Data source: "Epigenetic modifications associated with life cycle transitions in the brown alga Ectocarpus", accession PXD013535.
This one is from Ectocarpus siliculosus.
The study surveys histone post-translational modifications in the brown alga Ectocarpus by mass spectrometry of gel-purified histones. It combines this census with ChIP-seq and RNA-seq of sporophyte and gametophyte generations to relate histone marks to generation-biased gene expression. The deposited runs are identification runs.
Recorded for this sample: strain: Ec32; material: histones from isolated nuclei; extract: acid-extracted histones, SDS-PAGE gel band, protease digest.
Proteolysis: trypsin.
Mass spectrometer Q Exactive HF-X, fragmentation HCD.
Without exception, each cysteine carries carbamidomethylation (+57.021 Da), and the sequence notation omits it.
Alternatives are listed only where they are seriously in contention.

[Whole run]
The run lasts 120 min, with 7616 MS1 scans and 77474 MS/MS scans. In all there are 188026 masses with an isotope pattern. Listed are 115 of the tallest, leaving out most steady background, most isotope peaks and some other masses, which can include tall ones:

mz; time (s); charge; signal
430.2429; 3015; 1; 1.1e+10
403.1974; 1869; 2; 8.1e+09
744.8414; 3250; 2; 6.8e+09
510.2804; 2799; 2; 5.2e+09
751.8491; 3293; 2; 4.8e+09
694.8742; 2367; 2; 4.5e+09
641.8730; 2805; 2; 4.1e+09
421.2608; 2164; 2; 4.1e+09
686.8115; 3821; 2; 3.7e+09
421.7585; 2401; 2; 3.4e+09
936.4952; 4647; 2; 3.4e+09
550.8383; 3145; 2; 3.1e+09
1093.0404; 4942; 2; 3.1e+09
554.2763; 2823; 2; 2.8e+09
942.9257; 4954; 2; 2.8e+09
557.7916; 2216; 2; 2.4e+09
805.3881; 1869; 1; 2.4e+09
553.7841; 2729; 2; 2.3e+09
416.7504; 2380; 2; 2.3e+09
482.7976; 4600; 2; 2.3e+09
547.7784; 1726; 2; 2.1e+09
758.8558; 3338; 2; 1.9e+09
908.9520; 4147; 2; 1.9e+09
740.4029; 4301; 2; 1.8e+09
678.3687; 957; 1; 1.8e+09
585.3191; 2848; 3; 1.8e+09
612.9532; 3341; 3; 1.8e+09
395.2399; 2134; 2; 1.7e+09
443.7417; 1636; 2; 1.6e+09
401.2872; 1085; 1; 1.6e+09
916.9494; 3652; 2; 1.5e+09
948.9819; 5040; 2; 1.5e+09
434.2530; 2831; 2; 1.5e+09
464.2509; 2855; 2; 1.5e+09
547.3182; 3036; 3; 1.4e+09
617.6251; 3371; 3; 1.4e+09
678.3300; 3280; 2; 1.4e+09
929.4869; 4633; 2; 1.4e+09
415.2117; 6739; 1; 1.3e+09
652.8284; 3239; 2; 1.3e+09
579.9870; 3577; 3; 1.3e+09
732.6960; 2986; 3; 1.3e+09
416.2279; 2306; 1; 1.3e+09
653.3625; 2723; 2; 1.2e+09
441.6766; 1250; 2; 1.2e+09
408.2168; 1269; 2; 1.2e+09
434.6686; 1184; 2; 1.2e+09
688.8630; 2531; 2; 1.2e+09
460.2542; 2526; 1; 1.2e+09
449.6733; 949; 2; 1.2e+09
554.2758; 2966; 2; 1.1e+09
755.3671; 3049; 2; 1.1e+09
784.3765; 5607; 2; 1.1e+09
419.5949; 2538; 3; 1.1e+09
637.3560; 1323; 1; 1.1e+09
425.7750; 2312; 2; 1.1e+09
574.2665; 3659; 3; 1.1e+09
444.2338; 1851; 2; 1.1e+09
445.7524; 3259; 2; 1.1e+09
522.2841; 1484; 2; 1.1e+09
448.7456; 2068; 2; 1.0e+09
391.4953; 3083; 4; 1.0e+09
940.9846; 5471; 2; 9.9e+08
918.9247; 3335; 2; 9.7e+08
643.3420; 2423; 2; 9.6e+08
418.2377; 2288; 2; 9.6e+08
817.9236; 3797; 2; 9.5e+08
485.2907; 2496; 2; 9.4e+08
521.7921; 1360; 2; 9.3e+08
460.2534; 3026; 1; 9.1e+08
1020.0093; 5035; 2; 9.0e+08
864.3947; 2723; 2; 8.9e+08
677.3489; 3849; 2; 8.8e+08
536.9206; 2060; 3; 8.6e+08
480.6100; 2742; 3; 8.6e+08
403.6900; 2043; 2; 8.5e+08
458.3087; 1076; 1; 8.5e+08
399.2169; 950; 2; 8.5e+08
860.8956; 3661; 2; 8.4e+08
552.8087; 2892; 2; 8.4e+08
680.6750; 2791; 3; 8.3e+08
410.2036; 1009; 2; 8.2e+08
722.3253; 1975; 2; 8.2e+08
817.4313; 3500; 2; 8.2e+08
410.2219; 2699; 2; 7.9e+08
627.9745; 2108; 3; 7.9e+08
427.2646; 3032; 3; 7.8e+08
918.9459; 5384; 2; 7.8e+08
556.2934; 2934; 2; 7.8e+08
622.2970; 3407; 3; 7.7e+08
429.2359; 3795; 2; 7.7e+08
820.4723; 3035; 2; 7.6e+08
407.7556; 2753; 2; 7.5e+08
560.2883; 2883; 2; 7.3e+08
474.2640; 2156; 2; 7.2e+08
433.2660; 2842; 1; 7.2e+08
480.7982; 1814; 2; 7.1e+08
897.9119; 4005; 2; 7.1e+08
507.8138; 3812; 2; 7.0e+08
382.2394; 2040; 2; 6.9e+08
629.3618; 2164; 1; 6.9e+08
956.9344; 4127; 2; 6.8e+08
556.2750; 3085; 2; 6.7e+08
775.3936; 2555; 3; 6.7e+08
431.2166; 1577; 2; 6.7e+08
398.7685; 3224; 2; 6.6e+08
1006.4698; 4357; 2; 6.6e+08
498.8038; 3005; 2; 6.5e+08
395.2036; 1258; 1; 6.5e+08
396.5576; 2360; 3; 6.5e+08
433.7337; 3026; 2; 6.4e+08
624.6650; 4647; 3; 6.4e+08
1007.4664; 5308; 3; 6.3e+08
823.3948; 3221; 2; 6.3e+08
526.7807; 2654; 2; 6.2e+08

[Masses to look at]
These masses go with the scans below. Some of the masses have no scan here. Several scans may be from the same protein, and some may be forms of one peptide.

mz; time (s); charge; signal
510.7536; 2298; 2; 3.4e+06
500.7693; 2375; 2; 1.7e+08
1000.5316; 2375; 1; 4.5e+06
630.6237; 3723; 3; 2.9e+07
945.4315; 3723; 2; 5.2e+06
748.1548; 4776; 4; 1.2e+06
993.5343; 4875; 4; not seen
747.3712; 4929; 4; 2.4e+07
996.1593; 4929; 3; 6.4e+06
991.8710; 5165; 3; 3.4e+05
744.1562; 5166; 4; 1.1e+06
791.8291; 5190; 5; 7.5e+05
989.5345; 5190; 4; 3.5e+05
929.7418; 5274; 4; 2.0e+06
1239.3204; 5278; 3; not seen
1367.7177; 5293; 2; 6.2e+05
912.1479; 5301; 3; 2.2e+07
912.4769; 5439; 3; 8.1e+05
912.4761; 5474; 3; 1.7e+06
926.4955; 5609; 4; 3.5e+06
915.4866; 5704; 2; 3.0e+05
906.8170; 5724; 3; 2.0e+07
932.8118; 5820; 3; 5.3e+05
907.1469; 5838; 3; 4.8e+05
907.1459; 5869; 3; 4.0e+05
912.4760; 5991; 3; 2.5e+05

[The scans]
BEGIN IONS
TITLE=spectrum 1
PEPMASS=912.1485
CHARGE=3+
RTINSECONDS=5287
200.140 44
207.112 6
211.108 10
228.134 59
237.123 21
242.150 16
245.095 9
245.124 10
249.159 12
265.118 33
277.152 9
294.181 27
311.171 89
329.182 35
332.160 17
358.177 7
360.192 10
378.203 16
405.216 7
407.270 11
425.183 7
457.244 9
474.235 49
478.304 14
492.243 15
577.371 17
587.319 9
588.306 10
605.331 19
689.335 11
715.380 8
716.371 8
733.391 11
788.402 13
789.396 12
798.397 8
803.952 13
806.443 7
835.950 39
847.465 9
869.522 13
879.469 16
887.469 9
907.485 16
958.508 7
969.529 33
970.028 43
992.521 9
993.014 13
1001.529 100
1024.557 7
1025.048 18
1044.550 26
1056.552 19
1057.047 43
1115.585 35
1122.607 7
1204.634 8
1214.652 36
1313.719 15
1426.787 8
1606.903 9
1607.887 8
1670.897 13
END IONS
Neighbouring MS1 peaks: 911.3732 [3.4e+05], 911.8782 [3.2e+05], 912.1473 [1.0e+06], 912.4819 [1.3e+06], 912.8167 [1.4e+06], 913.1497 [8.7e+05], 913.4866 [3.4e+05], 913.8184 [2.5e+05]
Interpreted peaks:
  294.18 y2 +FK
  407.27 y3 +L
  478.30 y4 +A
  577.37 y5 +V
  806.44 y7 +ND
  907.49 y8 +T
  1044.55 y9 +H
  1115.59 y10 +A
  1214.65 y11 +V
  1313.72 y12 +V
  1426.79 y13 +L
  1670.90 y15 +PM[+15.9949]
  835.95 y15(2+)
  879.47 y16(2+) +S
  1001.53 y18(2+) +PF
  228.13 b2 +NL
  329.18 b3 +T
  492.24 b4 +Y
  605.33 b5 +L
  733.39 b6 +Q
  277.15 y2-17
  1606.90 y15-64
  803.95 y15-64(2+)
  847.47 y16-64(2+)
  969.53 y18-64(2+)
  992.52 y18-18(2+)
  993.01 y18-17(2+)
  1056.55 y19-18(2+)
  1057.05 y19-17(2+)
  211.11 b2-17
  311.17 b3-18
  474.24 b4-18
  587.32 b5-18
  588.31 b5-17
  715.38 b6-18
  716.37 b6-17
  200.14 a2
  237.12 int TY-28
  242.15 int LQ
  245.10 int PM[+15.9949]
  265.12 int TY
  332.16 int PFS
  358.18 int PM[+15.9949]L
  360.19 int M[+15.9949]LV
  378.20 int LTY
  405.22 int YLQ
  689.34 int PFSPM[+15.9949]L
  970.03 y18-64(2+)+i
Possible identities:
1) NLTYLQPFSPM[+15.9949]LVVAHTNDVALFK 99%

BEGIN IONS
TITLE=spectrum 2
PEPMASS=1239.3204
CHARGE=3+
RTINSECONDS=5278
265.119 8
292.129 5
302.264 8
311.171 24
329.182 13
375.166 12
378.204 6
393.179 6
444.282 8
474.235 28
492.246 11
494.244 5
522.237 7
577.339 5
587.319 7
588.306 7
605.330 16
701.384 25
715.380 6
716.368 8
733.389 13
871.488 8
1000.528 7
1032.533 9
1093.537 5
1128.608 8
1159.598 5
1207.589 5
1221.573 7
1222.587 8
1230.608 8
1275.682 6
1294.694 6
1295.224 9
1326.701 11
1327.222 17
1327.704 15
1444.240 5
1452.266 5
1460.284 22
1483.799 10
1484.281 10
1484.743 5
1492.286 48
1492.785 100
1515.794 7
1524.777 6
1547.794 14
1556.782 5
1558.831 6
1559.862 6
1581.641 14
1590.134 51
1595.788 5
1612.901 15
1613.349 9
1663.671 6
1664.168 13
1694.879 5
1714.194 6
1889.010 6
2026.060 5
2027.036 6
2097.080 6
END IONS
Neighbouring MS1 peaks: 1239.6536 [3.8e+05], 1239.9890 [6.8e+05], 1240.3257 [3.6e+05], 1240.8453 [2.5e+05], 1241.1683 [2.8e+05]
Compared with scan 1, the neutral mass is about 981.52 Da heavier. Recurring here: scan 1's b3, b4, b5 and b6. Moved by the same mass, divided by the ion's charge: scan 1's y2 to 1275.68 (y12 here), y8 to 1889.01 (y18 here), y9 to 2026.06 (y19 here), y10 to 2097.08 (y20 here), y15(2+) to 1326.70 (y25(2+) here).
Interpreted peaks:
  701.38 y7
  871.49 y9 +GL
  1000.53 y10 +E
  1128.61 y11 +K
  1275.68 y12 +F
  1889.01 y18
  2026.06 y19 +H
  2097.08 y20 +A
  1326.70 y25(2+)
  1492.29 y28(2+) +PFS
  329.18 b3 +NLT
  492.25 b4 +Y
  605.33 b5 +L
  733.39 b6 +Q
  1460.28 y28-64(2+)
  311.17 b3-18
  474.24 b4-18
  587.32 b5-18
  588.31 b5-17
  715.38 b6-18
  716.37 b6-17
  1547.79 b28-18(2+)
  577.34 a5
  378.20 int LTY
  1492.79 y28(2+)+i
Possible identities:
1) NLTYLQPFSPM[+15.9949]LVVAHTNDVALFKEGLPASDAIK 90%

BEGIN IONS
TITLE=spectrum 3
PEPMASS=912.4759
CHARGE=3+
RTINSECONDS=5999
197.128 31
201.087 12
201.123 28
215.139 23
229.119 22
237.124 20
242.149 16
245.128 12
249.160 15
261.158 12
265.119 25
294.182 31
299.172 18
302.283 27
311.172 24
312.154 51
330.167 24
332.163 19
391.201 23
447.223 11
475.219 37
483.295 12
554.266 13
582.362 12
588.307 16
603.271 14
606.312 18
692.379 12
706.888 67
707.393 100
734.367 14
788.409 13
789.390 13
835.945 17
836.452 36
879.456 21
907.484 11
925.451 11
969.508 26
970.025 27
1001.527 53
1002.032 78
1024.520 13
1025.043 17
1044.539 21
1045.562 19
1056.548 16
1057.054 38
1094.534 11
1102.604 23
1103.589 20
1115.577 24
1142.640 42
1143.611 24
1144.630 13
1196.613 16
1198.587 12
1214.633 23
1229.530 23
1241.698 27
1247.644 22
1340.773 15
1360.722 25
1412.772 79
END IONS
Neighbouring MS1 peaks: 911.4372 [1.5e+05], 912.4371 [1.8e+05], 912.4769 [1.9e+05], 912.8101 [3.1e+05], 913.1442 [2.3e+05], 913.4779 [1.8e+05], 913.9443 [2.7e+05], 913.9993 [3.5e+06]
Against scan 1, the neutral mass is about 0.98 Da heavier. Shared peaks include scan 1's y2, y8, y9, y10, y11, y15(2+), y16(2+) and y18(2+). Moved by the same mass: that scan's b2 to 229.12, b3 to 330.17, b5 to 606.31, b6 to 734.37.
Interpreted peaks:
  294.18 y2 +FK
  907.48 y8
  1044.54 y9 +H
  1115.58 y10 +A
  1214.63 y11 +V
  835.95 y15(2+)
  879.46 y16(2+) +S
  1001.53 y18(2+) +PF
  229.12 b2 +N[+0.9840]L
  330.17 b3 +T
  606.31 b5 +YL
  734.37 b6 +Q
  1196.61 y11-18
  1056.55 y19-18(2+)
  1057.05 y19-17(2+)
  312.15 b3-18
  475.22 b4-18
  588.31 b5-18
  201.12 a2
  1002.03 y18(2+)+i
Possible identities:
1) N[+0.9840]LTYLQPFSPM[+15.9949]LVVAHTNDVALFK 85%

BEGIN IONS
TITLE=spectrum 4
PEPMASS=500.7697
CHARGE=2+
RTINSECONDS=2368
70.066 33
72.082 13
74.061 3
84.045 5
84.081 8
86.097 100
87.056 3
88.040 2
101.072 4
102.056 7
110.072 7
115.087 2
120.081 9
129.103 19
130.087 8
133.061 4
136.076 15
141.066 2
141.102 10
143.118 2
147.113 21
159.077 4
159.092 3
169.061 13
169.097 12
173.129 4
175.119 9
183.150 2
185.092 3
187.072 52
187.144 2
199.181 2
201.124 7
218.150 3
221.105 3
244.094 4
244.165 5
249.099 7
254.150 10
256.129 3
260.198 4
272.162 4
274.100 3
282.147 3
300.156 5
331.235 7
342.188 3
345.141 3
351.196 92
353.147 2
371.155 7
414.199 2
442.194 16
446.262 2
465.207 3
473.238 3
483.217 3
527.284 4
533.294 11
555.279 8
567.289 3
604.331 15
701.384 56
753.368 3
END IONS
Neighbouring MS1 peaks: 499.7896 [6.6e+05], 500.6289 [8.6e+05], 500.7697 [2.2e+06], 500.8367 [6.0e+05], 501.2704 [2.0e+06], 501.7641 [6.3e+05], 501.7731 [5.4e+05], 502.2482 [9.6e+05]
Interpreted peaks:
  147.11 y1 +K
  260.20 y2 +I
  331.24 y3 +A
  446.26 y4 +D
  533.29 y5 +S
  604.33 y6 +A
  701.38 y7 +P
  351.20 y7(2+)
  187.07 b2 +EG
  300.16 b3 +L
  555.28 b6 +PAS
  129.10 y1-18
  130.09 y1-17
  342.19 y7-18(2+)
  169.06 b2-18
  282.15 b3-18
  102.06 a1
  159.08 a2
  272.16 a3
  527.28 a6
  141.10 int PA-28
  169.10 int PA
  256.13 int PAS
  345.14 int ASDA
  371.16 int PASD
  442.19 int PASDA
  70.07 P immonium
  84.05 E-18 immonium
  84.08 K-17 immonium
  86.10 L/I immonium
  88.04 D immonium
Possible identities:
1) EGLPASDAIK 99%

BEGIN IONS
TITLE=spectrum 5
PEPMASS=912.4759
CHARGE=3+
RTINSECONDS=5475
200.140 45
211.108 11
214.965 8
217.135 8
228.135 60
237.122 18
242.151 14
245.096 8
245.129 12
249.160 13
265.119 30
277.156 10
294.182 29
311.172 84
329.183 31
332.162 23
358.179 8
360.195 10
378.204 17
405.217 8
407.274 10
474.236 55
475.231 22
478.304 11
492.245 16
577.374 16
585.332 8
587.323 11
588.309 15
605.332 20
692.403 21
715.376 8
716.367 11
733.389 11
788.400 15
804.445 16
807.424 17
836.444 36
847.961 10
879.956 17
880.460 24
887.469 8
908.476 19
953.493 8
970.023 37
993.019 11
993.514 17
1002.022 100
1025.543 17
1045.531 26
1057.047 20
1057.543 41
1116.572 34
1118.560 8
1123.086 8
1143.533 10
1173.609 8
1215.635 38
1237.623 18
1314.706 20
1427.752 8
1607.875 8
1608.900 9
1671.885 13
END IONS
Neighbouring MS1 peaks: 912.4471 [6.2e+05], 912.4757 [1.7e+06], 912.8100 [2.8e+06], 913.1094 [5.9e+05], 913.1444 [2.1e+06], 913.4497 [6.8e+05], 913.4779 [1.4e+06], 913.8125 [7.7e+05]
Compared with scan 1, the neutral mass is about 0.98 Da heavier. The peaks in common include that scan's b2, b3, b4, b5, b6, y2, y4 and y5. Shifted by that mass: that scan's y7 to 807.42, y8 to 908.48, y9 to 1045.53, y10 to 1116.57, y11 to 1215.64.
Interpreted peaks:
  294.18 y2 +FK
  478.30 y4 +AL
  577.37 y5 +V
  692.40 y6 +D
  807.42 y7 +N[+0.9840]
  908.48 y8 +T
  1045.53 y9 +H
  1116.57 y10 +A
  1215.64 y11 +V
  1314.71 y12 +V
  1671.89 y15 +PM[+15.9949]L
  836.44 y15(2+)
  879.96 y16(2+) +S
  953.49 y17(2+) +F
  1002.02 y18(2+) +P
  228.14 b2 +NL
  329.18 b3 +T
  492.25 b4 +Y
  605.33 b5 +L
  733.39 b6 +Q
  277.16 y2-17
  1607.88 y15-64
  804.45 y15-64(2+)
  847.96 y16-64(2+)
  970.02 y18-64(2+)
  993.02 y18-18(2+)
  993.51 y18-17(2+)
  1057.05 y19-18(2+)
  1057.54 y19-17(2+)
  211.11 b2-17
  311.17 b3-18
  474.24 b4-18
  587.32 b5-18
  588.31 b5-17
  715.38 b6-18
  716.37 b6-17
  200.14 a2
  217.14 int PF-28
  237.12 int TY-28
  242.15 int LQ
  245.10 int PM[+15.9949]
  245.13 int PF
  265.12 int TY
  332.16 int PFS
  358.18 int PM[+15.9949]L
  360.20 int M[+15.9949]LV
  378.20 int LTY
  405.22 int YLQ
  880.46 y16(2+)+i
Possible identities:
1) NLTYLQPFSPM[+15.9949]LVVAHTN[+0.9840]DVALFK 90%
2) NLTYLQPFSP[+15.9949]MLVVAHTN[+0.9840]DVALFK 5%
Localization is not certain.

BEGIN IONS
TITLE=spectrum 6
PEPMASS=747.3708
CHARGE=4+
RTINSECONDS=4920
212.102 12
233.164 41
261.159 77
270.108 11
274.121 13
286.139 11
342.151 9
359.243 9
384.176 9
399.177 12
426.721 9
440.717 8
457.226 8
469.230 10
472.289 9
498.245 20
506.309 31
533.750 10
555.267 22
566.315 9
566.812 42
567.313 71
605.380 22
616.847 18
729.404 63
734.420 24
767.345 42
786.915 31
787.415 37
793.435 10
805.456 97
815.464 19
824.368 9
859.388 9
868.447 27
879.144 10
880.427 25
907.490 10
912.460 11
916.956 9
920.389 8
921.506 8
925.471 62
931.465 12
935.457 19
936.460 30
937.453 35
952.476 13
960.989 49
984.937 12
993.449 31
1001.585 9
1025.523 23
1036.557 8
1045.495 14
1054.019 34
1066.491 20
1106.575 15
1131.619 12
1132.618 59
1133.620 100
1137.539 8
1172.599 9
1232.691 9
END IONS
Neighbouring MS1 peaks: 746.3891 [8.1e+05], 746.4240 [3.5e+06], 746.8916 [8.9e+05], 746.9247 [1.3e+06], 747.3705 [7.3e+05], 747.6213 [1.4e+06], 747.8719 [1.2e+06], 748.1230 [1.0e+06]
Interpreted peaks:
  359.24 y3 +IAR
  506.31 y4 +F
  605.38 y5 +V
  734.42 y6 +E
  805.46 y7 +A
  1001.59 y9 +PV
  729.40 y12(2+) +WRN
  786.92 y13(2+) +D
  868.45 y14(2+) +Y
  925.47 y15(2+) +N
  960.99 y16(2+) +A
  1054.02 y18(2+) +GE
  342.15 b3 +GFH
  399.18 b4 +G
  498.25 b5 +V
  555.27 b6 +G
  767.35 b8 +PD
  384.18 b8(2+)
  880.43 b9 +L
  440.72 b9(2+)
  937.45 b10 +G
  469.23 b10(2+)
  1066.49 b11 +E
  533.75 b11(2+)
  1137.54 b12 +A
  993.45 b18(2+)
  916.96 y15-17(2+)
  952.48 y16-17(2+)
  1045.50 y18-17(2+)
  984.94 b18-17(2+)
  212.10 int NP
  233.16 int FI-28
  261.16 int FI
  270.11 int GPD
  286.14 int DLG
  787.42 y13(2+)+i
Possible identities:
1) GFHGVGPDLGEANYDWRNPVAEVFIAR 99%

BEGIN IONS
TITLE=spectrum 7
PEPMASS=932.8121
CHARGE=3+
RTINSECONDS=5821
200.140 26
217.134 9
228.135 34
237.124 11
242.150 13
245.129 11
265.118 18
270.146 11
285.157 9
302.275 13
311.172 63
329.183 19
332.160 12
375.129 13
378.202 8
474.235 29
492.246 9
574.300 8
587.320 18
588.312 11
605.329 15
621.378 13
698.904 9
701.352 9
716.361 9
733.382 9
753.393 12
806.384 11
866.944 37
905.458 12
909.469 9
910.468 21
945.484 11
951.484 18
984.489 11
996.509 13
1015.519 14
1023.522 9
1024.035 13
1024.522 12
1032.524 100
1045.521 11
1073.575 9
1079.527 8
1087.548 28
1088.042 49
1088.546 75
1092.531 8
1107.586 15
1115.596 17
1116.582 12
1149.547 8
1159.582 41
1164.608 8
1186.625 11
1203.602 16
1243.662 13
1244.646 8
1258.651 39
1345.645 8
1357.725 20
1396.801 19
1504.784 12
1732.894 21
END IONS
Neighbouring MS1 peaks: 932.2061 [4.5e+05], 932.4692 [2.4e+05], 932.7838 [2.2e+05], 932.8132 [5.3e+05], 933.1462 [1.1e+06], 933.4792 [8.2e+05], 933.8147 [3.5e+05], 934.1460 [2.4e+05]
Interpreted peaks:
  621.38 y5
  951.48 y8 +TND
  1088.55 y9 +H
  1159.58 y10 +A
  1258.65 y11 +V
  1357.73 y12 +V
  1504.78 y13 +F
  1732.89 y15 +PM
  866.94 y15(2+)
  910.47 y16(2+) +S
  1032.52 y18(2+) +PF
  228.14 b2 +NL
  329.18 b3 +T
  492.25 b4 +Y
  605.33 b5 +L
  733.38 b6 +Q
  1023.52 y18-18(2+)
  1087.55 y19-18(2+)
  1088.04 y19-17(2+)
  311.17 b3-18
  474.24 b4-18
  587.32 b5-18
  588.31 b5-17
  716.36 b6-17
  1079.53 b19-18(2+)
  200.14 a2
  217.13 int PF-28
  237.12 int TY-28
  242.15 int LQ
  245.13 int PF
  265.12 int TY
  332.16 int PFS
  378.20 int LTY
Possible identities:
1) NLTYLQPFSPMFVVAHTNDVSIFR 99%

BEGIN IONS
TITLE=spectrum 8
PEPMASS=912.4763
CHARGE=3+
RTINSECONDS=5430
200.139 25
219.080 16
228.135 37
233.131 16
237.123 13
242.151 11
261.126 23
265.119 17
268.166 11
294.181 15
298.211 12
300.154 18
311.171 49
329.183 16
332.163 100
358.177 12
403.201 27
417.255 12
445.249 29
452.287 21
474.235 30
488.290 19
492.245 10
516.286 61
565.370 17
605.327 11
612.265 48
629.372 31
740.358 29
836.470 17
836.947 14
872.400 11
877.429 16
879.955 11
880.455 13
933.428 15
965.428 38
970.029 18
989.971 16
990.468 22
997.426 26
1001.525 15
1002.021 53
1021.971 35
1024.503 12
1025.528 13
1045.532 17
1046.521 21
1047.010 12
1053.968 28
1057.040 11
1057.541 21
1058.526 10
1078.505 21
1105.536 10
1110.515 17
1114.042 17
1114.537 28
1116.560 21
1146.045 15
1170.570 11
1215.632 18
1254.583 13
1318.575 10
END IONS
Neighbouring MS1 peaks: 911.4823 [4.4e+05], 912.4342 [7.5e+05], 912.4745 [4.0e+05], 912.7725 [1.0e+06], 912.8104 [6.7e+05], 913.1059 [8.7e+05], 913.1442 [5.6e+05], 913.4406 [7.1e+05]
The same precursor as scan 5. Shared peaks include that scan's b4, b5, y2, y9, y10, y11, y16(2+) and y18(2+).
Interpreted peaks:
  294.18 y2 +FK
  1045.53 y9
  1116.56 y10 +A
  1215.63 y11 +V
  879.96 y16(2+)
  1002.02 y18(2+) +PF
  228.14 b2 +NL
  329.18 b3 +T
  492.25 b4 +Y
  605.33 b5 +L
  1057.04 y19-18(2+)
  1057.54 y19-17(2+)
  311.17 b3-18
  474.24 b4-18
  1046.52 b9-18
  200.14 a2
  332.16 int PFS
  358.18 int PM[+15.9949]L
  880.46 y16(2+)+i
Possible identities:
1) NLTYLQPFSPM[+15.9949]LVVAHTN[+0.9840]DVALFK 75%

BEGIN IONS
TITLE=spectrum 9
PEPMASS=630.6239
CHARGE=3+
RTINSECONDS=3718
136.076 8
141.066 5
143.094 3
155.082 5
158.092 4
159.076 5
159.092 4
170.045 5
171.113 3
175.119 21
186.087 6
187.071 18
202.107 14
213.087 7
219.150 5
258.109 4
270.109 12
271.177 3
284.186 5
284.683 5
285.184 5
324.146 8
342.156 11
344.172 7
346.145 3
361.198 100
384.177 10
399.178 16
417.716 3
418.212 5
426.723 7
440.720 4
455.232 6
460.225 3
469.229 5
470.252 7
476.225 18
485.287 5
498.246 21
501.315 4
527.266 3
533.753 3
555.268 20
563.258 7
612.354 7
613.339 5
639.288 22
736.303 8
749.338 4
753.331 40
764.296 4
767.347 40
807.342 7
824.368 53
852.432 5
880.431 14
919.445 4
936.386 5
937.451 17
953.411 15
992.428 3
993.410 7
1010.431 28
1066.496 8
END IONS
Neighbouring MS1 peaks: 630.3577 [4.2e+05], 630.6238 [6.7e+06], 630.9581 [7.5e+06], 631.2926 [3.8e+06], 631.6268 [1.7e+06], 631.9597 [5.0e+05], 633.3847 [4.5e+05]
Compared with scan 6, this peptide measures about 1096.60 Da lighter. The peaks in common include scan 6's b8, b8(2+), b9, b9(2+), b10, b10(2+), b11 and b11(2+).
Interpreted peaks:
  175.12 y1 +R
  361.20 y2 +W
  476.23 y3 +D
  639.29 y4 +Y
  753.33 y5 +N
  824.37 y6 +A
  953.41 y7 +E
  1010.43 y8 +G
  342.16 b3 +GFH
  399.18 b4 +G
  498.25 b5 +V
  555.27 b6 +G
  767.35 b8 +PD
  384.18 b8(2+)
  880.43 b9 +L
  440.72 b9(2+)
  937.45 b10 +G
  469.23 b10(2+)
  1066.50 b11 +E
  533.75 b11(2+)
  158.09 y1-17
  344.17 y2-17
  736.30 y5-17
  807.34 y6-17
  936.39 y7-17
  992.43 y8-18
  993.41 y8-17
  324.15 b3-18
  749.34 b8-18
  919.45 b10-18
  460.23 b10-18(2+)
  470.25 a5
  852.43 a9
  155.08 int GP
  159.08 int GE-28
  171.11 int LG
  186.09 int AN
  187.07 int GE
  213.09 int PD
  258.11 int GEA
  270.11 int GPD
  136.08 Y immonium
  159.09 W immonium
Possible identities:
1) GFHGVGPDLGEANYDWR 99%

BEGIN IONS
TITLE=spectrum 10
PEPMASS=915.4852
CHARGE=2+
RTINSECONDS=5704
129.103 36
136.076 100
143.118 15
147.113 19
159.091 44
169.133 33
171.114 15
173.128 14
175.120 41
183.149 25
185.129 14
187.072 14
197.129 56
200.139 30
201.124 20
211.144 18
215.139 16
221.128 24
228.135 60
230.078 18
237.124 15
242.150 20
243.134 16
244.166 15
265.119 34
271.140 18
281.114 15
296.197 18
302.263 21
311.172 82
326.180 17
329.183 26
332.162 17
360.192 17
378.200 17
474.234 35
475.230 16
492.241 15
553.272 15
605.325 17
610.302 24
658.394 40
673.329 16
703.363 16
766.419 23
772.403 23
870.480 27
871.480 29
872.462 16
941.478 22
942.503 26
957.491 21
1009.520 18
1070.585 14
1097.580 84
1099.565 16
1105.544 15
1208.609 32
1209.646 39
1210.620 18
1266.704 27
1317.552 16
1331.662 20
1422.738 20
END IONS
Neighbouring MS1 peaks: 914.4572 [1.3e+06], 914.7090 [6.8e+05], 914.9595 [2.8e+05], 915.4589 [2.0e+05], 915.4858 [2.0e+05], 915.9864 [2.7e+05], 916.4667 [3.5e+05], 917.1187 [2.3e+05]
Against scan 1, the neutral mass is about 904.47 Da lighter. Shared peaks include scan 1's b2, b3, b4 and b5. Shifted by that mass: scan 1's y15 to 766.42 (y7 here).
Interpreted peaks:
  326.18 y3 +VAH
  766.42 y7
  1097.58 y10 +PFS
  228.14 b2 +NL
  329.18 b3 +T
  492.24 b4 +Y
  605.33 b5 +L
  1208.61 y11-17
  311.17 b3-18
  474.23 b4-18
  200.14 a2
  360.19 int LTY-18
  378.20 int LTY
  673.33 int PFSPML
  136.08 Y immonium
Possible identities:
1) NLTYLQPFSPMLVVAH 80%

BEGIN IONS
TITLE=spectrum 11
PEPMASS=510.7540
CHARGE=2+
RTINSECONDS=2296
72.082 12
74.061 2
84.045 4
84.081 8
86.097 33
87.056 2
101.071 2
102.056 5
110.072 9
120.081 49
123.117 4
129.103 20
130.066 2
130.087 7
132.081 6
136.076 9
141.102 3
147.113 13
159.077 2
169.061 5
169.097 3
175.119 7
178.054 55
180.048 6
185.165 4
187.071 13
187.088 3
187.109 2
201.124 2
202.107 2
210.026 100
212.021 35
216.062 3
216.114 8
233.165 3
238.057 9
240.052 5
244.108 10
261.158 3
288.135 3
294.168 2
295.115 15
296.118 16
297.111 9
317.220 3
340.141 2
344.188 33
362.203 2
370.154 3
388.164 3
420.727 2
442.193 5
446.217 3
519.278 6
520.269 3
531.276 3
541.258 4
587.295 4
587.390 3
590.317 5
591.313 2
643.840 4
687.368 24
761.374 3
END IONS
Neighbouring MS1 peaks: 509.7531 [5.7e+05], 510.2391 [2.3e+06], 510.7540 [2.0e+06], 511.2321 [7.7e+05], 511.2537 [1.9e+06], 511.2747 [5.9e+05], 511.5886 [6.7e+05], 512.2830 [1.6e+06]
Interpreted peaks:
  147.11 y1 +K
  317.22 y3 +AV
  519.28 y5 +SD
  590.32 y6 +A
  687.37 y7 +P
  344.19 y7(2+)
  187.07 b2 +EG
  129.10 y1-18
  130.09 y1-17
  169.06 b2-18
  102.06 a1
  159.08 a2
  442.19 int PASDA
  72.08 V immonium
  84.05 E-18 immonium
  84.08 K-17 immonium
  120.08 F immonium
Possible identities:
1) EGFPASDAVK 99%

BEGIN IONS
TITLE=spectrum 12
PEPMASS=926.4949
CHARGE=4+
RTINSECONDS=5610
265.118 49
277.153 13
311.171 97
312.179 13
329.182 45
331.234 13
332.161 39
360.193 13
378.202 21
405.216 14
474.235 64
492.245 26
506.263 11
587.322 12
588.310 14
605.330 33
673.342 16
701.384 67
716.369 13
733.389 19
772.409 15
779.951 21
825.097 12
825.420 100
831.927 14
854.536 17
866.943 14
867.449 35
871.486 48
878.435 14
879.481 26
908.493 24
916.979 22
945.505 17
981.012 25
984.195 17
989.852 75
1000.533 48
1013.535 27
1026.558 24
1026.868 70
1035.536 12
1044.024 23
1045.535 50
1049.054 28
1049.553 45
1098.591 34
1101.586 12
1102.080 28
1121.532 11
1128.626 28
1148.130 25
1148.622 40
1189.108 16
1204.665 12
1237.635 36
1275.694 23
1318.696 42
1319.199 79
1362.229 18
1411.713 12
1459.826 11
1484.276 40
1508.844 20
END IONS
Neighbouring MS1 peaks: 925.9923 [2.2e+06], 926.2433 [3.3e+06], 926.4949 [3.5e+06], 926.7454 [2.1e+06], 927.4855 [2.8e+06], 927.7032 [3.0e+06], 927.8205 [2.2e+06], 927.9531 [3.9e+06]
Interpreted peaks:
  331.23 y3 +AIK
  701.38 y7
  871.49 y9 +GL
  1000.53 y10 +E
  1128.63 y11 +K
  1275.69 y12 +F
  1459.83 y14 +AL
  779.95 y15(2+) +V
  1013.54 y19(2+)
  1049.05 y20(2+) +A
  1098.59 y21(2+) +V
  1148.13 y22(2+) +V
  1204.67 y23(2+) +L
  879.48 y25(3+) +PM
  1362.23 y26(2+) +S
  908.49 y26(3+)
  1484.28 y28(2+) +PF
  989.85 y28(3+)
  329.18 b3 +NLT
  492.25 b4 +Y
  605.33 b5 +L
  733.39 b6 +Q
  311.17 b3-18
  474.24 b4-18
  587.32 b5-18
  588.31 b5-17
  716.37 b6-17
  265.12 int TY
  277.15 int YL
  332.16 int PFS
  360.19 int LTY-18
  378.20 int LTY
  405.22 int YLQ
  506.26 int TYLQ
  673.34 int PFSPML
  1049.55 y20(2+)+i
  1148.62 y22(2+)+i
Possible identities:
1) NLTYLQPFSPMLVVAHTNDVALFKEGLPASDAIK as its M+3 isotope 99%

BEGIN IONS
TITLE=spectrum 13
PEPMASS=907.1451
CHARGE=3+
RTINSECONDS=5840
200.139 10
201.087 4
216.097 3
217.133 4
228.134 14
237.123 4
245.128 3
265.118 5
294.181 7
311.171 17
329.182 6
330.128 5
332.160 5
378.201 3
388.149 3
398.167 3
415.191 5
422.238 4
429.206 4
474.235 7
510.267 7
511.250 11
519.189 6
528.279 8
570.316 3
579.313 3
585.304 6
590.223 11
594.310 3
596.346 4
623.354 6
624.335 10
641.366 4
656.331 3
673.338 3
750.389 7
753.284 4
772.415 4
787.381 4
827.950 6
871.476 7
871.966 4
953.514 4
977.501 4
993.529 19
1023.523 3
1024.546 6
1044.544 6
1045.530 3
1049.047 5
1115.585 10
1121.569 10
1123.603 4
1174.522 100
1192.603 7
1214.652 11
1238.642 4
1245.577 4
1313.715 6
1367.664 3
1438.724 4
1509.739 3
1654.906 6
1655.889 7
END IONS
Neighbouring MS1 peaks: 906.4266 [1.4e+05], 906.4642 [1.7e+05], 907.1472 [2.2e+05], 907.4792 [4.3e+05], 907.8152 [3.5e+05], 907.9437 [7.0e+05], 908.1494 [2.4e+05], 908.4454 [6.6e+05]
Compared with scan 3, the neutral mass is about 15.99 Da lighter. The peaks in common include that scan's y2, y9, y10 and y11. Moved by the same mass, divided by the ion's charge: scan 3's y15(2+) to 827.95, y16(2+) to 871.48, y18(2+) to 993.53.
Interpreted peaks:
  294.18 y2 +FK
  1044.54 y9
  1115.59 y10 +A
  1214.65 y11 +V
  1313.72 y12 +V
  1654.91 y15 +PML
  827.95 y15(2+)
  871.48 y16(2+) +S
  993.53 y18(2+) +PF
  228.13 b2 +NL
  329.18 b3 +T
  1121.57 b20(2+)
  1049.05 y19-18(2+)
  311.17 b3-18
  474.24 b4-18
  200.14 a2
  332.16 int PFS
  378.20 int LTY
  673.34 int PFSPML
Possible identities:
1) NLTYLQ[+0.9840]PFSPMLVVAHTNDVALFK 80%
2) NLTYLQPFSPMLVVAHTNDVALFK as its M+1 isotope 10%
The 1 Da shift has two readings: isotope or deamidation.

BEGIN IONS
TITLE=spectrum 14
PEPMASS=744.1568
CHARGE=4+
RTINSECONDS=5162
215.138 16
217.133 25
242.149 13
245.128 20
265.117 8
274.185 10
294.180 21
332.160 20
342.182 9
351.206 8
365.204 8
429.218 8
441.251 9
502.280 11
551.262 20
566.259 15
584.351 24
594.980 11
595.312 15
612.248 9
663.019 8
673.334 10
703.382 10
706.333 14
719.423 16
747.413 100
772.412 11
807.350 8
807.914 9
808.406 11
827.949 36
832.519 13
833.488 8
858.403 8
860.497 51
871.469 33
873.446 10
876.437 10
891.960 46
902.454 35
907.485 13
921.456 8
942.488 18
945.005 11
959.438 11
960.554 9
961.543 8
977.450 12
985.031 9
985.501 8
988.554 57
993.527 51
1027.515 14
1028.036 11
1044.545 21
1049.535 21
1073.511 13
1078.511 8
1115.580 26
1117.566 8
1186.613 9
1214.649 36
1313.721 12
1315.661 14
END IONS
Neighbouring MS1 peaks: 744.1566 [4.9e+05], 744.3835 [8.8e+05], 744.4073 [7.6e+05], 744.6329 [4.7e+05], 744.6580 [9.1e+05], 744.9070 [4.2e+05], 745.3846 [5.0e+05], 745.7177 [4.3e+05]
Compared with scan 1, this peptide measures about 239.17 Da heavier. Recurring here: scan 1's y2, y8, y9, y10, y11 and y12.
Interpreted peaks:
  294.18 y2 +FK
  907.49 y8
  1044.55 y9 +H
  1115.58 y10 +A
  1214.65 y11 +V
  1313.72 y12 +V
  827.95 y15(2+) +PML
  871.47 y16(2+) +S
  945.01 y17(2+) +F
  993.53 y18(2+) +P
  584.35 b5
  747.41 b6 +Y
  860.50 b7 +L
  988.55 b8 +Q
  1027.52 y9-17
  365.20 b6-18(2+)
  719.42 a6
  960.55 a8
  215.14 int LT
  217.13 int PF-28
  242.15 int LQ
  245.13 int PF
  265.12 int TY
  332.16 int PFS
  342.18 int PML
  429.22 int SPML
  441.25 int PMLV
  673.33 int PFSPML
Possible identities:
1) VRNLTYLQPFSPMLVVAHTNDVALFK 99%

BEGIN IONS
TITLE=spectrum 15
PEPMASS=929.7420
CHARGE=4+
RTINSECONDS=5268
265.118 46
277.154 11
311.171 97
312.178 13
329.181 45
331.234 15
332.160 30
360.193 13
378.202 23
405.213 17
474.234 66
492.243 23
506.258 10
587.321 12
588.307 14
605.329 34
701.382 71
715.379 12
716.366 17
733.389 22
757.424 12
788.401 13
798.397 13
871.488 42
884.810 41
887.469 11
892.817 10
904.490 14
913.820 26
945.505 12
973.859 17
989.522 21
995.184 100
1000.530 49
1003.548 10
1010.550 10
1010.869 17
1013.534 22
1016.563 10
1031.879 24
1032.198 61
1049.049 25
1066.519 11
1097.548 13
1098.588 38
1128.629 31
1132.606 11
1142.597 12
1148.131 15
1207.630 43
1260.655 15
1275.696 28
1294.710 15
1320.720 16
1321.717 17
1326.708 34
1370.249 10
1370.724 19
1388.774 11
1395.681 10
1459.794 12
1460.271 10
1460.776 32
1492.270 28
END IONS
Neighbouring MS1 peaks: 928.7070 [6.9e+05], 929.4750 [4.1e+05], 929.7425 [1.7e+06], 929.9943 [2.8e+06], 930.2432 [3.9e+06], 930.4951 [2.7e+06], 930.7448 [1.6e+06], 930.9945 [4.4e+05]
The same neutral mass as scan 2, in a different charge state and at about the same time. Recurring here: that scan's b6, y7, y9, y10, y11, y12, y25(2+) and y28(2+).
Interpreted peaks:
  331.23 y3 +AIK
  701.38 y7
  871.49 y9 +GL
  1000.53 y10 +E
  1128.63 y11 +K
  1275.70 y12 +F
  1388.77 y13 +L
  1459.79 y14 +A
  1013.53 y19(2+)
  1049.05 y20(2+) +A
  1098.59 y21(2+) +V
  1148.13 y22(2+) +V
  1326.71 y25(2+) +PM[+15.9949]L
  884.81 y25(3+)
  913.82 y26(3+) +S
  1492.27 y28(2+) +PF
  995.18 y28(3+)
  329.18 b3 +NLT
  492.24 b4 +Y
  605.33 b5 +L
  733.39 b6 +Q
  1294.71 y25-64(2+)
  311.17 b3-18
  474.23 b4-18
  587.32 b5-18
  588.31 b5-17
  715.38 b6-18
  716.37 b6-17
  265.12 int TY
  277.15 int YL
  332.16 int PFS
  360.19 int M[+15.9949]LV
  378.20 int LTY
  405.21 int YLQ
  506.26 int TYLQ
Possible identities:
1) NLTYLQPFSPM[+15.9949]LVVAHTNDVALFKEGLPASDAIK 99%

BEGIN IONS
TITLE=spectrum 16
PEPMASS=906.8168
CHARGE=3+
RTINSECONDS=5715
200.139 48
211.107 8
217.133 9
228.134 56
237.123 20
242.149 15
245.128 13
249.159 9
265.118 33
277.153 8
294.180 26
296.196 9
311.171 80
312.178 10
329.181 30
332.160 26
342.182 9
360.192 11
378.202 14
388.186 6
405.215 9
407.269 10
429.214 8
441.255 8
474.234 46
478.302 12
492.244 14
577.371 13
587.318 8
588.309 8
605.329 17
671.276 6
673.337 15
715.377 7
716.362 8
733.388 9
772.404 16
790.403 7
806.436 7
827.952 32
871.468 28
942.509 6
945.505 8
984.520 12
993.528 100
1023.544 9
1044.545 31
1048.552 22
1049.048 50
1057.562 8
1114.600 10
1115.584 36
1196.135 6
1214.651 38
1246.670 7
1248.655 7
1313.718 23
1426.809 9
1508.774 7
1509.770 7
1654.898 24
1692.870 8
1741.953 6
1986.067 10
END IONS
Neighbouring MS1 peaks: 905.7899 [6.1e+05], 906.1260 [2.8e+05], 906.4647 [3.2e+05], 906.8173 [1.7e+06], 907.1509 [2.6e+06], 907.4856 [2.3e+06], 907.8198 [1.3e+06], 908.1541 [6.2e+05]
Relative to scan 1, the neutral mass is about 16.00 Da lighter. The peaks in common include scan 1's y4, y5, y7, y9, y10, y11, y12 and y13. Shifted by that mass, divided by the ion's charge: that scan's y15 to 1654.90, y15(2+) to 827.95, y16(2+) to 871.47, y18(2+) to 993.53.
Interpreted peaks:
  294.18 y2 +FK
  407.27 y3 +L
  478.30 y4 +A
  577.37 y5 +V
  806.44 y7 +ND
  1044.55 y9 +HT
  1115.58 y10 +A
  1214.65 y11 +V
  1313.72 y12 +V
  1426.81 y13 +L
  1654.90 y15 +PM
  827.95 y15(2+)
  871.47 y16(2+) +S
  1986.07 y18 +PF
  993.53 y18(2+)
  1057.56 y19(2+) +Q
  228.13 b2 +NL
  329.18 b3 +T
  492.24 b4 +Y
  605.33 b5 +L
  733.39 b6 +Q
  277.15 y2-17
  984.52 y18-18(2+)
  1048.55 y19-18(2+)
  1049.05 y19-17(2+)
  211.11 b2-17
  311.17 b3-18
  474.23 b4-18
  587.32 b5-18
  715.38 b6-18
  716.36 b6-17
  200.14 a2
  217.13 int PF-28
  237.12 int TY-28
  242.15 int LQ
  245.13 int PF
  265.12 int TY
  332.16 int PFS
  342.18 int PML
  360.19 int LTY-18
  378.20 int LTY
  405.22 int YLQ
  429.21 int PFSP
  441.26 int PMLV
  673.34 int PFSPML
Possible identities:
1) NLTYLQPFSPMLVVAHTNDVALFK 99%

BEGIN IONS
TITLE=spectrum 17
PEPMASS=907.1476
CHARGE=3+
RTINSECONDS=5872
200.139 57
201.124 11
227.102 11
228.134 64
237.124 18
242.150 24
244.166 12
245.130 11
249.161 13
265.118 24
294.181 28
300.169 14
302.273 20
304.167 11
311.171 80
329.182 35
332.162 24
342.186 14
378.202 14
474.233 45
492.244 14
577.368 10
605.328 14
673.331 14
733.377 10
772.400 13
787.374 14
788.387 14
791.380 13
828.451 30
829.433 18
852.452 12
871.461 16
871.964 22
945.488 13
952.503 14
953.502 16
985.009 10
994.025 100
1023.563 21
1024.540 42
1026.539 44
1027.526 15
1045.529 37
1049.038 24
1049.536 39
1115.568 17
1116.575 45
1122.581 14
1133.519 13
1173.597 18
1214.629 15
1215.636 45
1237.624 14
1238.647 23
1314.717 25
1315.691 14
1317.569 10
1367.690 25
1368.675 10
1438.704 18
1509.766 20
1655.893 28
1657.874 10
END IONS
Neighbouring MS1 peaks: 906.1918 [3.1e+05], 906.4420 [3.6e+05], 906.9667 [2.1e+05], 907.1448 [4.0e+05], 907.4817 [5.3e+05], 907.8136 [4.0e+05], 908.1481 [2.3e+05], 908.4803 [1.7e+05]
Compared with scan 16, this peptide measures about 0.99 Da heavier. Recurring here: that scan's b2, b3, b4, b5, b6, y2 and y5. Moved by the same mass: scan 16's y9 to 1045.53, y10 to 1116.58, y11 to 1215.64, y12 to 1314.72, y15 to 1655.89.
Interpreted peaks:
  294.18 y2 +FK
  577.37 y5 +VAL
  1045.53 y9
  1116.58 y10 +A
  1215.64 y11 +V
  1314.72 y12 +V
  1655.89 y15 +PML
  828.45 y15(2+)
  871.96 y16(2+) +S
  945.49 y17(2+) +F
  994.03 y18(2+) +P
  228.13 b2 +NL
  329.18 b3 +T
  492.24 b4 +Y
  605.33 b5 +L
  733.38 b6 +Q
  1027.53 y9-18
  985.01 y18-18(2+)
  1049.04 y19-18(2+)
  1049.54 y19-17(2+)
  1237.62 y22-18(2+)
  311.17 b3-18
  474.23 b4-18
  1657.87 b15-17
  200.14 a2
  237.12 int TY-28
  242.15 int LQ
  245.13 int PF
  265.12 int TY
  332.16 int PFS
  342.19 int PML
  378.20 int LTY
Possible identities:
1) NLTYLQPFSPMLVVAHTN[+0.9840]DVALFK 90%

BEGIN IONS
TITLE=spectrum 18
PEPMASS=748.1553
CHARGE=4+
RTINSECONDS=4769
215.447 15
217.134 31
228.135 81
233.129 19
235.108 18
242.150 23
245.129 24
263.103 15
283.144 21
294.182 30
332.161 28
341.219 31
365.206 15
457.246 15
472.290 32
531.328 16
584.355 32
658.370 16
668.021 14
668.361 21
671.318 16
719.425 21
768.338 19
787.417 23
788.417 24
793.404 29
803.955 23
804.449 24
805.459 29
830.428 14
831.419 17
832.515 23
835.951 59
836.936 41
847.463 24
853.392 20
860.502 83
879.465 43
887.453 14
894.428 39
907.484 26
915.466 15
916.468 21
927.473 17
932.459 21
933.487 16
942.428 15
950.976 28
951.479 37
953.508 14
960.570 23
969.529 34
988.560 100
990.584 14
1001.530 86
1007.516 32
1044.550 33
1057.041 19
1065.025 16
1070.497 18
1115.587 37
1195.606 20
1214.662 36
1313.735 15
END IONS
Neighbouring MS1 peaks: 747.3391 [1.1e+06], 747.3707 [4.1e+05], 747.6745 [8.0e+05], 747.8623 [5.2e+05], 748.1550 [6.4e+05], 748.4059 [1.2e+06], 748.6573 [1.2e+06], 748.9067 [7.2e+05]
Against scan 14, this peptide measures about 15.99 Da heavier. Recurring here: scan 14's b7, b8, y2, y8, y9, y10, y11 and y12. Shifted by that mass, divided by the ion's charge: scan 14's y15(2+) to 835.95, y16(2+) to 879.47, y18(2+) to 1001.53.
Interpreted peaks:
  294.18 y2 +FK
  907.48 y8
  1044.55 y9 +H
  1115.59 y10 +A
  1214.66 y11 +V
  1313.74 y12 +V
  787.42 y14(2+) +M[+15.9949]L
  835.95 y15(2+) +P
  879.47 y16(2+) +S
  1001.53 y18(2+) +PF
  668.02 y18(3+)
  584.36 b5
  860.50 b7 +YL
  988.56 b8 +Q
  803.96 y15-64(2+)
  847.46 y16-64(2+)
  969.53 y18-64(2+)
  1057.04 y19-17(2+)
  365.21 b6-18(2+)
  830.43 b14-17(2+)
  960.57 a8
  332.16 int PFS
  457.25 int PM[+15.9949]LV
  668.36 y18(3+)+i
Possible identities:
1) VRNLTYLQPFSPM[+15.9949]LVVAHTNDVALFK 90%

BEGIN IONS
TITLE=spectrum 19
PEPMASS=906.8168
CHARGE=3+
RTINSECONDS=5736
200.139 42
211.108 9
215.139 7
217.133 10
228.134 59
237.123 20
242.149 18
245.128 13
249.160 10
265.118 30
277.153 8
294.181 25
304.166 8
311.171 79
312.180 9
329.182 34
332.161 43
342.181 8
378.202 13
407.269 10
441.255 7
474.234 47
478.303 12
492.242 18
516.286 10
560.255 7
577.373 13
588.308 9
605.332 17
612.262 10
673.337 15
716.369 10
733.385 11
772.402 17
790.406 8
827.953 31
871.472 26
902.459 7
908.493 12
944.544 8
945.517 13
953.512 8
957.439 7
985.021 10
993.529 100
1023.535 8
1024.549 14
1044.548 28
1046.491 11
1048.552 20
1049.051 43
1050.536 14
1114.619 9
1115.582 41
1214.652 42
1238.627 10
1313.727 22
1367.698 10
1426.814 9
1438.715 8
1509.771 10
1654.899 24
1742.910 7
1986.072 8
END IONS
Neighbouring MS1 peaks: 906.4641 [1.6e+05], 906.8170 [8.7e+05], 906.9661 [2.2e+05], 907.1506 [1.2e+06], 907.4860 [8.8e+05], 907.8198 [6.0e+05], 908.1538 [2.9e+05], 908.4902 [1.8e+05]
The same precursor as scan 16 and at about the same time. Recurring here: that scan's y11, y12, y13, y15, y15(2+), y16(2+), y18 and y18(2+).
Interpreted peaks:
  294.18 y2 +FK
  407.27 y3 +L
  478.30 y4 +A
  577.37 y5 +V
  1044.55 y9
  1115.58 y10 +A
  1214.65 y11 +V
  1313.73 y12 +V
  1426.81 y13 +L
  1654.90 y15 +PM
  827.95 y15(2+)
  871.47 y16(2+) +S
  1986.07 y18 +PF
  993.53 y18(2+)
  228.13 b2 +NL
  329.18 b3 +T
  492.24 b4 +Y
  605.33 b5 +L
  733.39 b6 +Q
  277.15 y2-17
  985.02 y18-17(2+)
  1048.55 y19-18(2+)
  1049.05 y19-17(2+)
  211.11 b2-17
  311.17 b3-18
  474.23 b4-18
  588.31 b5-17
  716.37 b6-17
  200.14 a2
  215.14 int LT
  217.13 int PF-28
  237.12 int TY-28
  242.15 int LQ
  245.13 int PF
  265.12 int TY
  332.16 int PFS
  378.20 int LTY
  441.26 int PMLV
  560.26 int PFSPM
  673.34 int PFSPML
Possible identities:
1) NLTYLQPFSPMLVVAHTNDVALFK 99%

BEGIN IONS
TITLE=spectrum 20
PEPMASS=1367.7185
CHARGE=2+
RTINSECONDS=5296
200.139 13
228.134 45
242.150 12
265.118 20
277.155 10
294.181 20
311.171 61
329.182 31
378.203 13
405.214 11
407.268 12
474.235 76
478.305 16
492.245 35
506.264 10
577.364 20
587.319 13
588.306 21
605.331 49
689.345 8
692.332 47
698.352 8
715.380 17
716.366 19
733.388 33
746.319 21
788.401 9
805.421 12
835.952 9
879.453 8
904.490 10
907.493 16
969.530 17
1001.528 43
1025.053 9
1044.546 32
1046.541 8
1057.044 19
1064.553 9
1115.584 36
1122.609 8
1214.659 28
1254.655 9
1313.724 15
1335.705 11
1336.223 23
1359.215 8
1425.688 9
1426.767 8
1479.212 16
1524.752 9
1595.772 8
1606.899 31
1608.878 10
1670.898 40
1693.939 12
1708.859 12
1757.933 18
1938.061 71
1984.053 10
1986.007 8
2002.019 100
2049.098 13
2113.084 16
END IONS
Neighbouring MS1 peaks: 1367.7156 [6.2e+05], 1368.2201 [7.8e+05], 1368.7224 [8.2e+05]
The same neutral mass as scan 1, in a different charge state and at about the same time. Recurring here: scan 1's y8, y9, y10, y11, y12, y15, y15(2+) and y18(2+).
Interpreted peaks:
  294.18 y2 +FK
  407.27 y3 +L
  478.31 y4 +A
  577.36 y5 +V
  907.49 y8 +TND
  1044.55 y9 +H
  1115.58 y10 +A
  1214.66 y11 +V
  1313.72 y12 +V
  1670.90 y15 +PM[+15.9949]L
  835.95 y15(2+)
  1757.93 y16 +S
  1001.53 y18(2+) +PF
  228.13 b2 +NL
  329.18 b3 +T
  492.25 b4 +Y
  605.33 b5 +L
  733.39 b6 +Q
  1064.55 b9 +PFS
  277.16 y2-17
  1606.90 y15-64
  1693.94 y16-64
  1938.06 y18-64
  1984.05 y18-18
  969.53 y18-64(2+)
  2113.08 y19-17
  1057.04 y19-17(2+)
  311.17 b3-18
  474.24 b4-18
  587.32 b5-18
  588.31 b5-17
  715.38 b6-18
  716.37 b6-17
  1046.54 b9-18
  200.14 a2
  1359.22 parent-17(2+)
  242.15 int LQ
  265.12 int TY
  378.20 int LTY
  405.21 int YLQ
  506.26 int TYLQ
Possible identities:
1) NLTYLQPFSPM[+15.9949]LVVAHTNDVALFK 99%

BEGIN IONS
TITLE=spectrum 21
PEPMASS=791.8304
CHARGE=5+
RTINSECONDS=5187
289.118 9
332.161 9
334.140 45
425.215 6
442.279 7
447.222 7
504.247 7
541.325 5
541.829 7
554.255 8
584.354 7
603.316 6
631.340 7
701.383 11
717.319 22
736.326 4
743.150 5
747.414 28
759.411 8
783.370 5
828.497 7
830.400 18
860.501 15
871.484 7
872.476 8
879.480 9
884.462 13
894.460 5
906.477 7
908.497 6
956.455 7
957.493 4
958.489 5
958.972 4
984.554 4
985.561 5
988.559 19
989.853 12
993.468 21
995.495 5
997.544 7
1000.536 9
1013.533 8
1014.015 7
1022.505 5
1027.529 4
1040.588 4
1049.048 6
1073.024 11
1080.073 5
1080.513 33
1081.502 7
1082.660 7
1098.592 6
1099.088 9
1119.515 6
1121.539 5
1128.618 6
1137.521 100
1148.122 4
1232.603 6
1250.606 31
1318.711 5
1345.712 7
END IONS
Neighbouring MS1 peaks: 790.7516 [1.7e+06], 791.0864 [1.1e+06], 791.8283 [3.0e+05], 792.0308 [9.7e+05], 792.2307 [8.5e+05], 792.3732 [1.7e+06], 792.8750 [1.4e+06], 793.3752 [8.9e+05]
Compared with scan 14, the neutral mass is about 981.52 Da heavier. Recurring here: scan 14's b5, b6, b7 and b8. Moved by the same mass, divided by the ion's charge: scan 14's y15(2+) to 1318.71 (y25(2+) here).
Interpreted peaks:
  701.38 y7
  871.48 y9 +GL
  1000.54 y10 +E
  1128.62 y11 +K
  1013.53 y19(2+)
  1049.05 y20(2+) +A
  1098.59 y21(2+) +V
  1148.12 y22(2+) +V
  1318.71 y25(2+) +PML
  879.48 y25(3+)
  908.50 y26(3+) +S
  957.49 y27(3+) +F
  989.85 y28(3+) +P
  584.35 b5
  747.41 b6 +Y
  860.50 b7 +L
  988.56 b8 +Q
  332.16 int PFS
  1099.09 y21(2+)+i
Possible identities:
1) VRNLTYLQPFSPMLVVAHTNDVALFKEGLPASDAIK 90%

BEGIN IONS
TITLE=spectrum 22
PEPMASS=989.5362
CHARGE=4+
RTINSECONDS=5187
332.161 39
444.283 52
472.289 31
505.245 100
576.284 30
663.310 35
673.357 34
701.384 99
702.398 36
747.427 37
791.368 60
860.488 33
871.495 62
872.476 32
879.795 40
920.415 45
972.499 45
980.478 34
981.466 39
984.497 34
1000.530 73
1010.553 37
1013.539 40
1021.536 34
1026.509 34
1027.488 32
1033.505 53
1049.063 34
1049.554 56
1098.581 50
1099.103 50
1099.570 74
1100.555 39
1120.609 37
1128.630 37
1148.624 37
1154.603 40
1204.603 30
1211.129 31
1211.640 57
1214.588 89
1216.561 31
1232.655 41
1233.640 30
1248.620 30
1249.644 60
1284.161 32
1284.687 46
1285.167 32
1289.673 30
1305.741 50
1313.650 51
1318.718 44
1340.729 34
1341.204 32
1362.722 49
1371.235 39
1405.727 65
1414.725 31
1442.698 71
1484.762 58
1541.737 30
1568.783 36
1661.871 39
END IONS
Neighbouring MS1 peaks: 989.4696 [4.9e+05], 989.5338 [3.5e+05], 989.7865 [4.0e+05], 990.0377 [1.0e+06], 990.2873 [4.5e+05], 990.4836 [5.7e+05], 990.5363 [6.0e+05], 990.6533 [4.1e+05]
Same neutral mass as scan 21, at another charge and at about the same time. Shared peaks include that scan's y7, y9, y10, y11, y19(2+), y20(2+), y21(2+) and y25(2+).
Interpreted peaks:
  701.38 y7
  871.50 y9 +GL
  1000.53 y10 +E
  1128.63 y11 +K
  1013.54 y19(2+)
  1049.06 y20(2+) +A
  1098.58 y21(2+) +V
  1318.72 y25(2+)
  747.43 b6
  860.49 b7 +L
  1232.66 b10 +QPF
  1284.16 b23(2+)
  1340.73 b24(2+) +L
  1405.73 b25-17(2+)
  332.16 int PFS
Possible identities:
1) VRNLTYLQPFSPMLVVAHTNDVALFKEGLPASDAIK 90%

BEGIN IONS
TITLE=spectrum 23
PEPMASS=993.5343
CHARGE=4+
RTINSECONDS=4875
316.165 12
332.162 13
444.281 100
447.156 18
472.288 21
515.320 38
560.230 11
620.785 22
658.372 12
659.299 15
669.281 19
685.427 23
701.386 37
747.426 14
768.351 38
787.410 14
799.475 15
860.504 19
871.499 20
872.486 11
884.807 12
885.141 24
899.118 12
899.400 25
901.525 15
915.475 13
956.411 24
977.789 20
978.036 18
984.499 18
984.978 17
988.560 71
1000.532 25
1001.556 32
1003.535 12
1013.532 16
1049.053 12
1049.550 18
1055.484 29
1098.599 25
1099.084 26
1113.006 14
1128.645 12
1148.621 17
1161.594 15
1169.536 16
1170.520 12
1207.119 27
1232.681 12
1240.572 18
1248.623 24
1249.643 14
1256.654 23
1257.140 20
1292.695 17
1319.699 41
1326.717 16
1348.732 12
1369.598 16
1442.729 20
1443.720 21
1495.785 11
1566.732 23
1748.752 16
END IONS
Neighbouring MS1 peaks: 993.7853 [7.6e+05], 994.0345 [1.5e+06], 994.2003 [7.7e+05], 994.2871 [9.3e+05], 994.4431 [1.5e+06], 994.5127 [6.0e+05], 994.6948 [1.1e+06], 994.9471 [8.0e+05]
Compared with scan 22, the neutral mass is about 15.99 Da heavier. Shared peaks include that scan's b10, y7, y9, y10, y11, y19(2+), y20(2+) and y21(2+). Shifted by that mass, divided by the ion's charge: that scan's b24(2+) to 1348.73, y25(2+) to 1326.72.
Interpreted peaks:
  701.39 y7
  871.50 y9 +GL
  1000.53 y10 +E
  1128.65 y11 +K
  1013.53 y19(2+)
  1049.05 y20(2+) +A
  1098.60 y21(2+) +V
  1326.72 y25(2+)
  884.81 y25(3+)
  747.43 b6
  860.50 b7 +L
  988.56 b8 +Q
  1232.68 b10 +PF
  1319.70 b11 +S
  1207.12 b21(2+)
  1256.65 b22(2+) +V
  1348.73 b24(2+) +AL
  332.16 int PFS
  885.14 y25(3+)+i
  1049.55 y20(2+)+i
Possible identities:
1) VRNLTYLQPFSPM[+15.9949]LVVAHTNDVALFKEGLPASDAIK 90%
Likely also present: DDSHTIVMGVNAETYDPSM[+15.9949]DLVSCASCTTNGLAPTVK/4 at m/z 993.94, with y4 444.28, y5 515.32, y7 685.43, b7 768.35, b8 899.40, b9 956.41, b10 1055.48, y11 1161.59, b11 1169.54, b12 1240.57, y12 1248.62, y15 1566.73, b16 1748.75

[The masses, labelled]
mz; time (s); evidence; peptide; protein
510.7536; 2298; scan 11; EGFPASDAVK; a variant or close relative of Spondin domain-containing protein (D7G4K4)
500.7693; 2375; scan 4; EGLPASDAIK; Spondin domain-containing protein (D7G4K4)
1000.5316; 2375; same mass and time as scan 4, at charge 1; EGLPASDAIK; Spondin domain-containing protein (D7G4K4)
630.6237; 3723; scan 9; GFHGVGPDLGEANYDWR; Spondin domain-containing protein (D7G4K4)
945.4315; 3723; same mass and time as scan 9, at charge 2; GFHGVGPDLGEANYDWR; Spondin domain-containing protein (D7G4K4)
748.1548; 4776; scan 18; VRNLTYLQPFSPM[+15.9949]LVVAHTNDVALFK; Spondin domain-containing protein (D7G4K4)
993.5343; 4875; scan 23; VRNLTYLQPFSPM[+15.9949]LVVAHTNDVALFKEGLPASDAIK; Spondin domain-containing protein (D7G4K4)
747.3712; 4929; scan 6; GFHGVGPDLGEANYDWRNPVAEVFIAR; Spondin domain-containing protein (D7G4K4)
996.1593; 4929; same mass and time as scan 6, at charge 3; GFHGVGPDLGEANYDWRNPVAEVFIAR; Spondin domain-containing protein (D7G4K4)
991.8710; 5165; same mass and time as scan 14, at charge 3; VRNLTYLQPFSPMLVVAHTNDVALFK; Spondin domain-containing protein (D7G4K4)
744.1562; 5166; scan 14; VRNLTYLQPFSPMLVVAHTNDVALFK; Spondin domain-containing protein (D7G4K4)
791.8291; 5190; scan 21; VRNLTYLQPFSPMLVVAHTNDVALFKEGLPASDAIK; Spondin domain-containing protein (D7G4K4)
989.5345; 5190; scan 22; VRNLTYLQPFSPMLVVAHTNDVALFKEGLPASDAIK; Spondin domain-containing protein (D7G4K4)
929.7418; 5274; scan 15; NLTYLQPFSPM[+15.9949]LVVAHTNDVALFKEGLPASDAIK; Spondin domain-containing protein (D7G4K4)
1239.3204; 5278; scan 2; NLTYLQPFSPM[+15.9949]LVVAHTNDVALFKEGLPASDAIK; Spondin domain-containing protein (D7G4K4)
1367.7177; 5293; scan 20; NLTYLQPFSPM[+15.9949]LVVAHTNDVALFK; Spondin domain-containing protein (D7G4K4)
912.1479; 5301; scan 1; NLTYLQPFSPM[+15.9949]LVVAHTNDVALFK; Spondin domain-containing protein (D7G4K4)
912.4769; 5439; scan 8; NLTYLQPFSPM[+15.9949]LVVAHTN[+0.9840]DVALFK (uncertain); Spondin domain-containing protein (D7G4K4), if the peptide is right
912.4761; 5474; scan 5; NLTYLQPFSPM[+15.9949]LVVAHTN[+0.9840]DVALFK (site uncertain); Spondin domain-containing protein (D7G4K4)
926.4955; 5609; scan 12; NLTYLQPFSPMLVVAHTNDVALFKEGLPASDAIK as its M+3 isotope; Spondin domain-containing protein (D7G4K4)
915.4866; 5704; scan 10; NLTYLQPFSPMLVVAH (uncertain); Spondin domain-containing protein (D7G4K4), if the peptide is right
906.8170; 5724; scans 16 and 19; NLTYLQPFSPMLVVAHTNDVALFK; Spondin domain-containing protein (D7G4K4)
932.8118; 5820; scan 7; NLTYLQPFSPMFVVAHTNDVSIFR; a variant or close relative of Spondin domain-containing protein (D7G4K4)
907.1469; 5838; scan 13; NLTYLQ[+0.9840]PFSPMLVVAHTNDVALFK (uncertain); Spondin domain-containing protein (D7G4K4)
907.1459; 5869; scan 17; NLTYLQPFSPMLVVAHTN[+0.9840]DVALFK; Spondin domain-containing protein (D7G4K4)
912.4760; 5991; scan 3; N[+0.9840]LTYLQPFSPM[+15.9949]LVVAHTNDVALFK; Spondin domain-containing protein (D7G4K4)

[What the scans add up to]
- Scans 1, 2, 3, 4, 5, 6, 7, 9, 11, 12, 13, 14, 15, 16, 17, 18, 19, 20, 21, 22 and 23: 9 peptides of Spondin domain-containing protein (Esi_0057_0084, D7G4K4) or of its close relatives. Scans 8 and 10 may belong here too.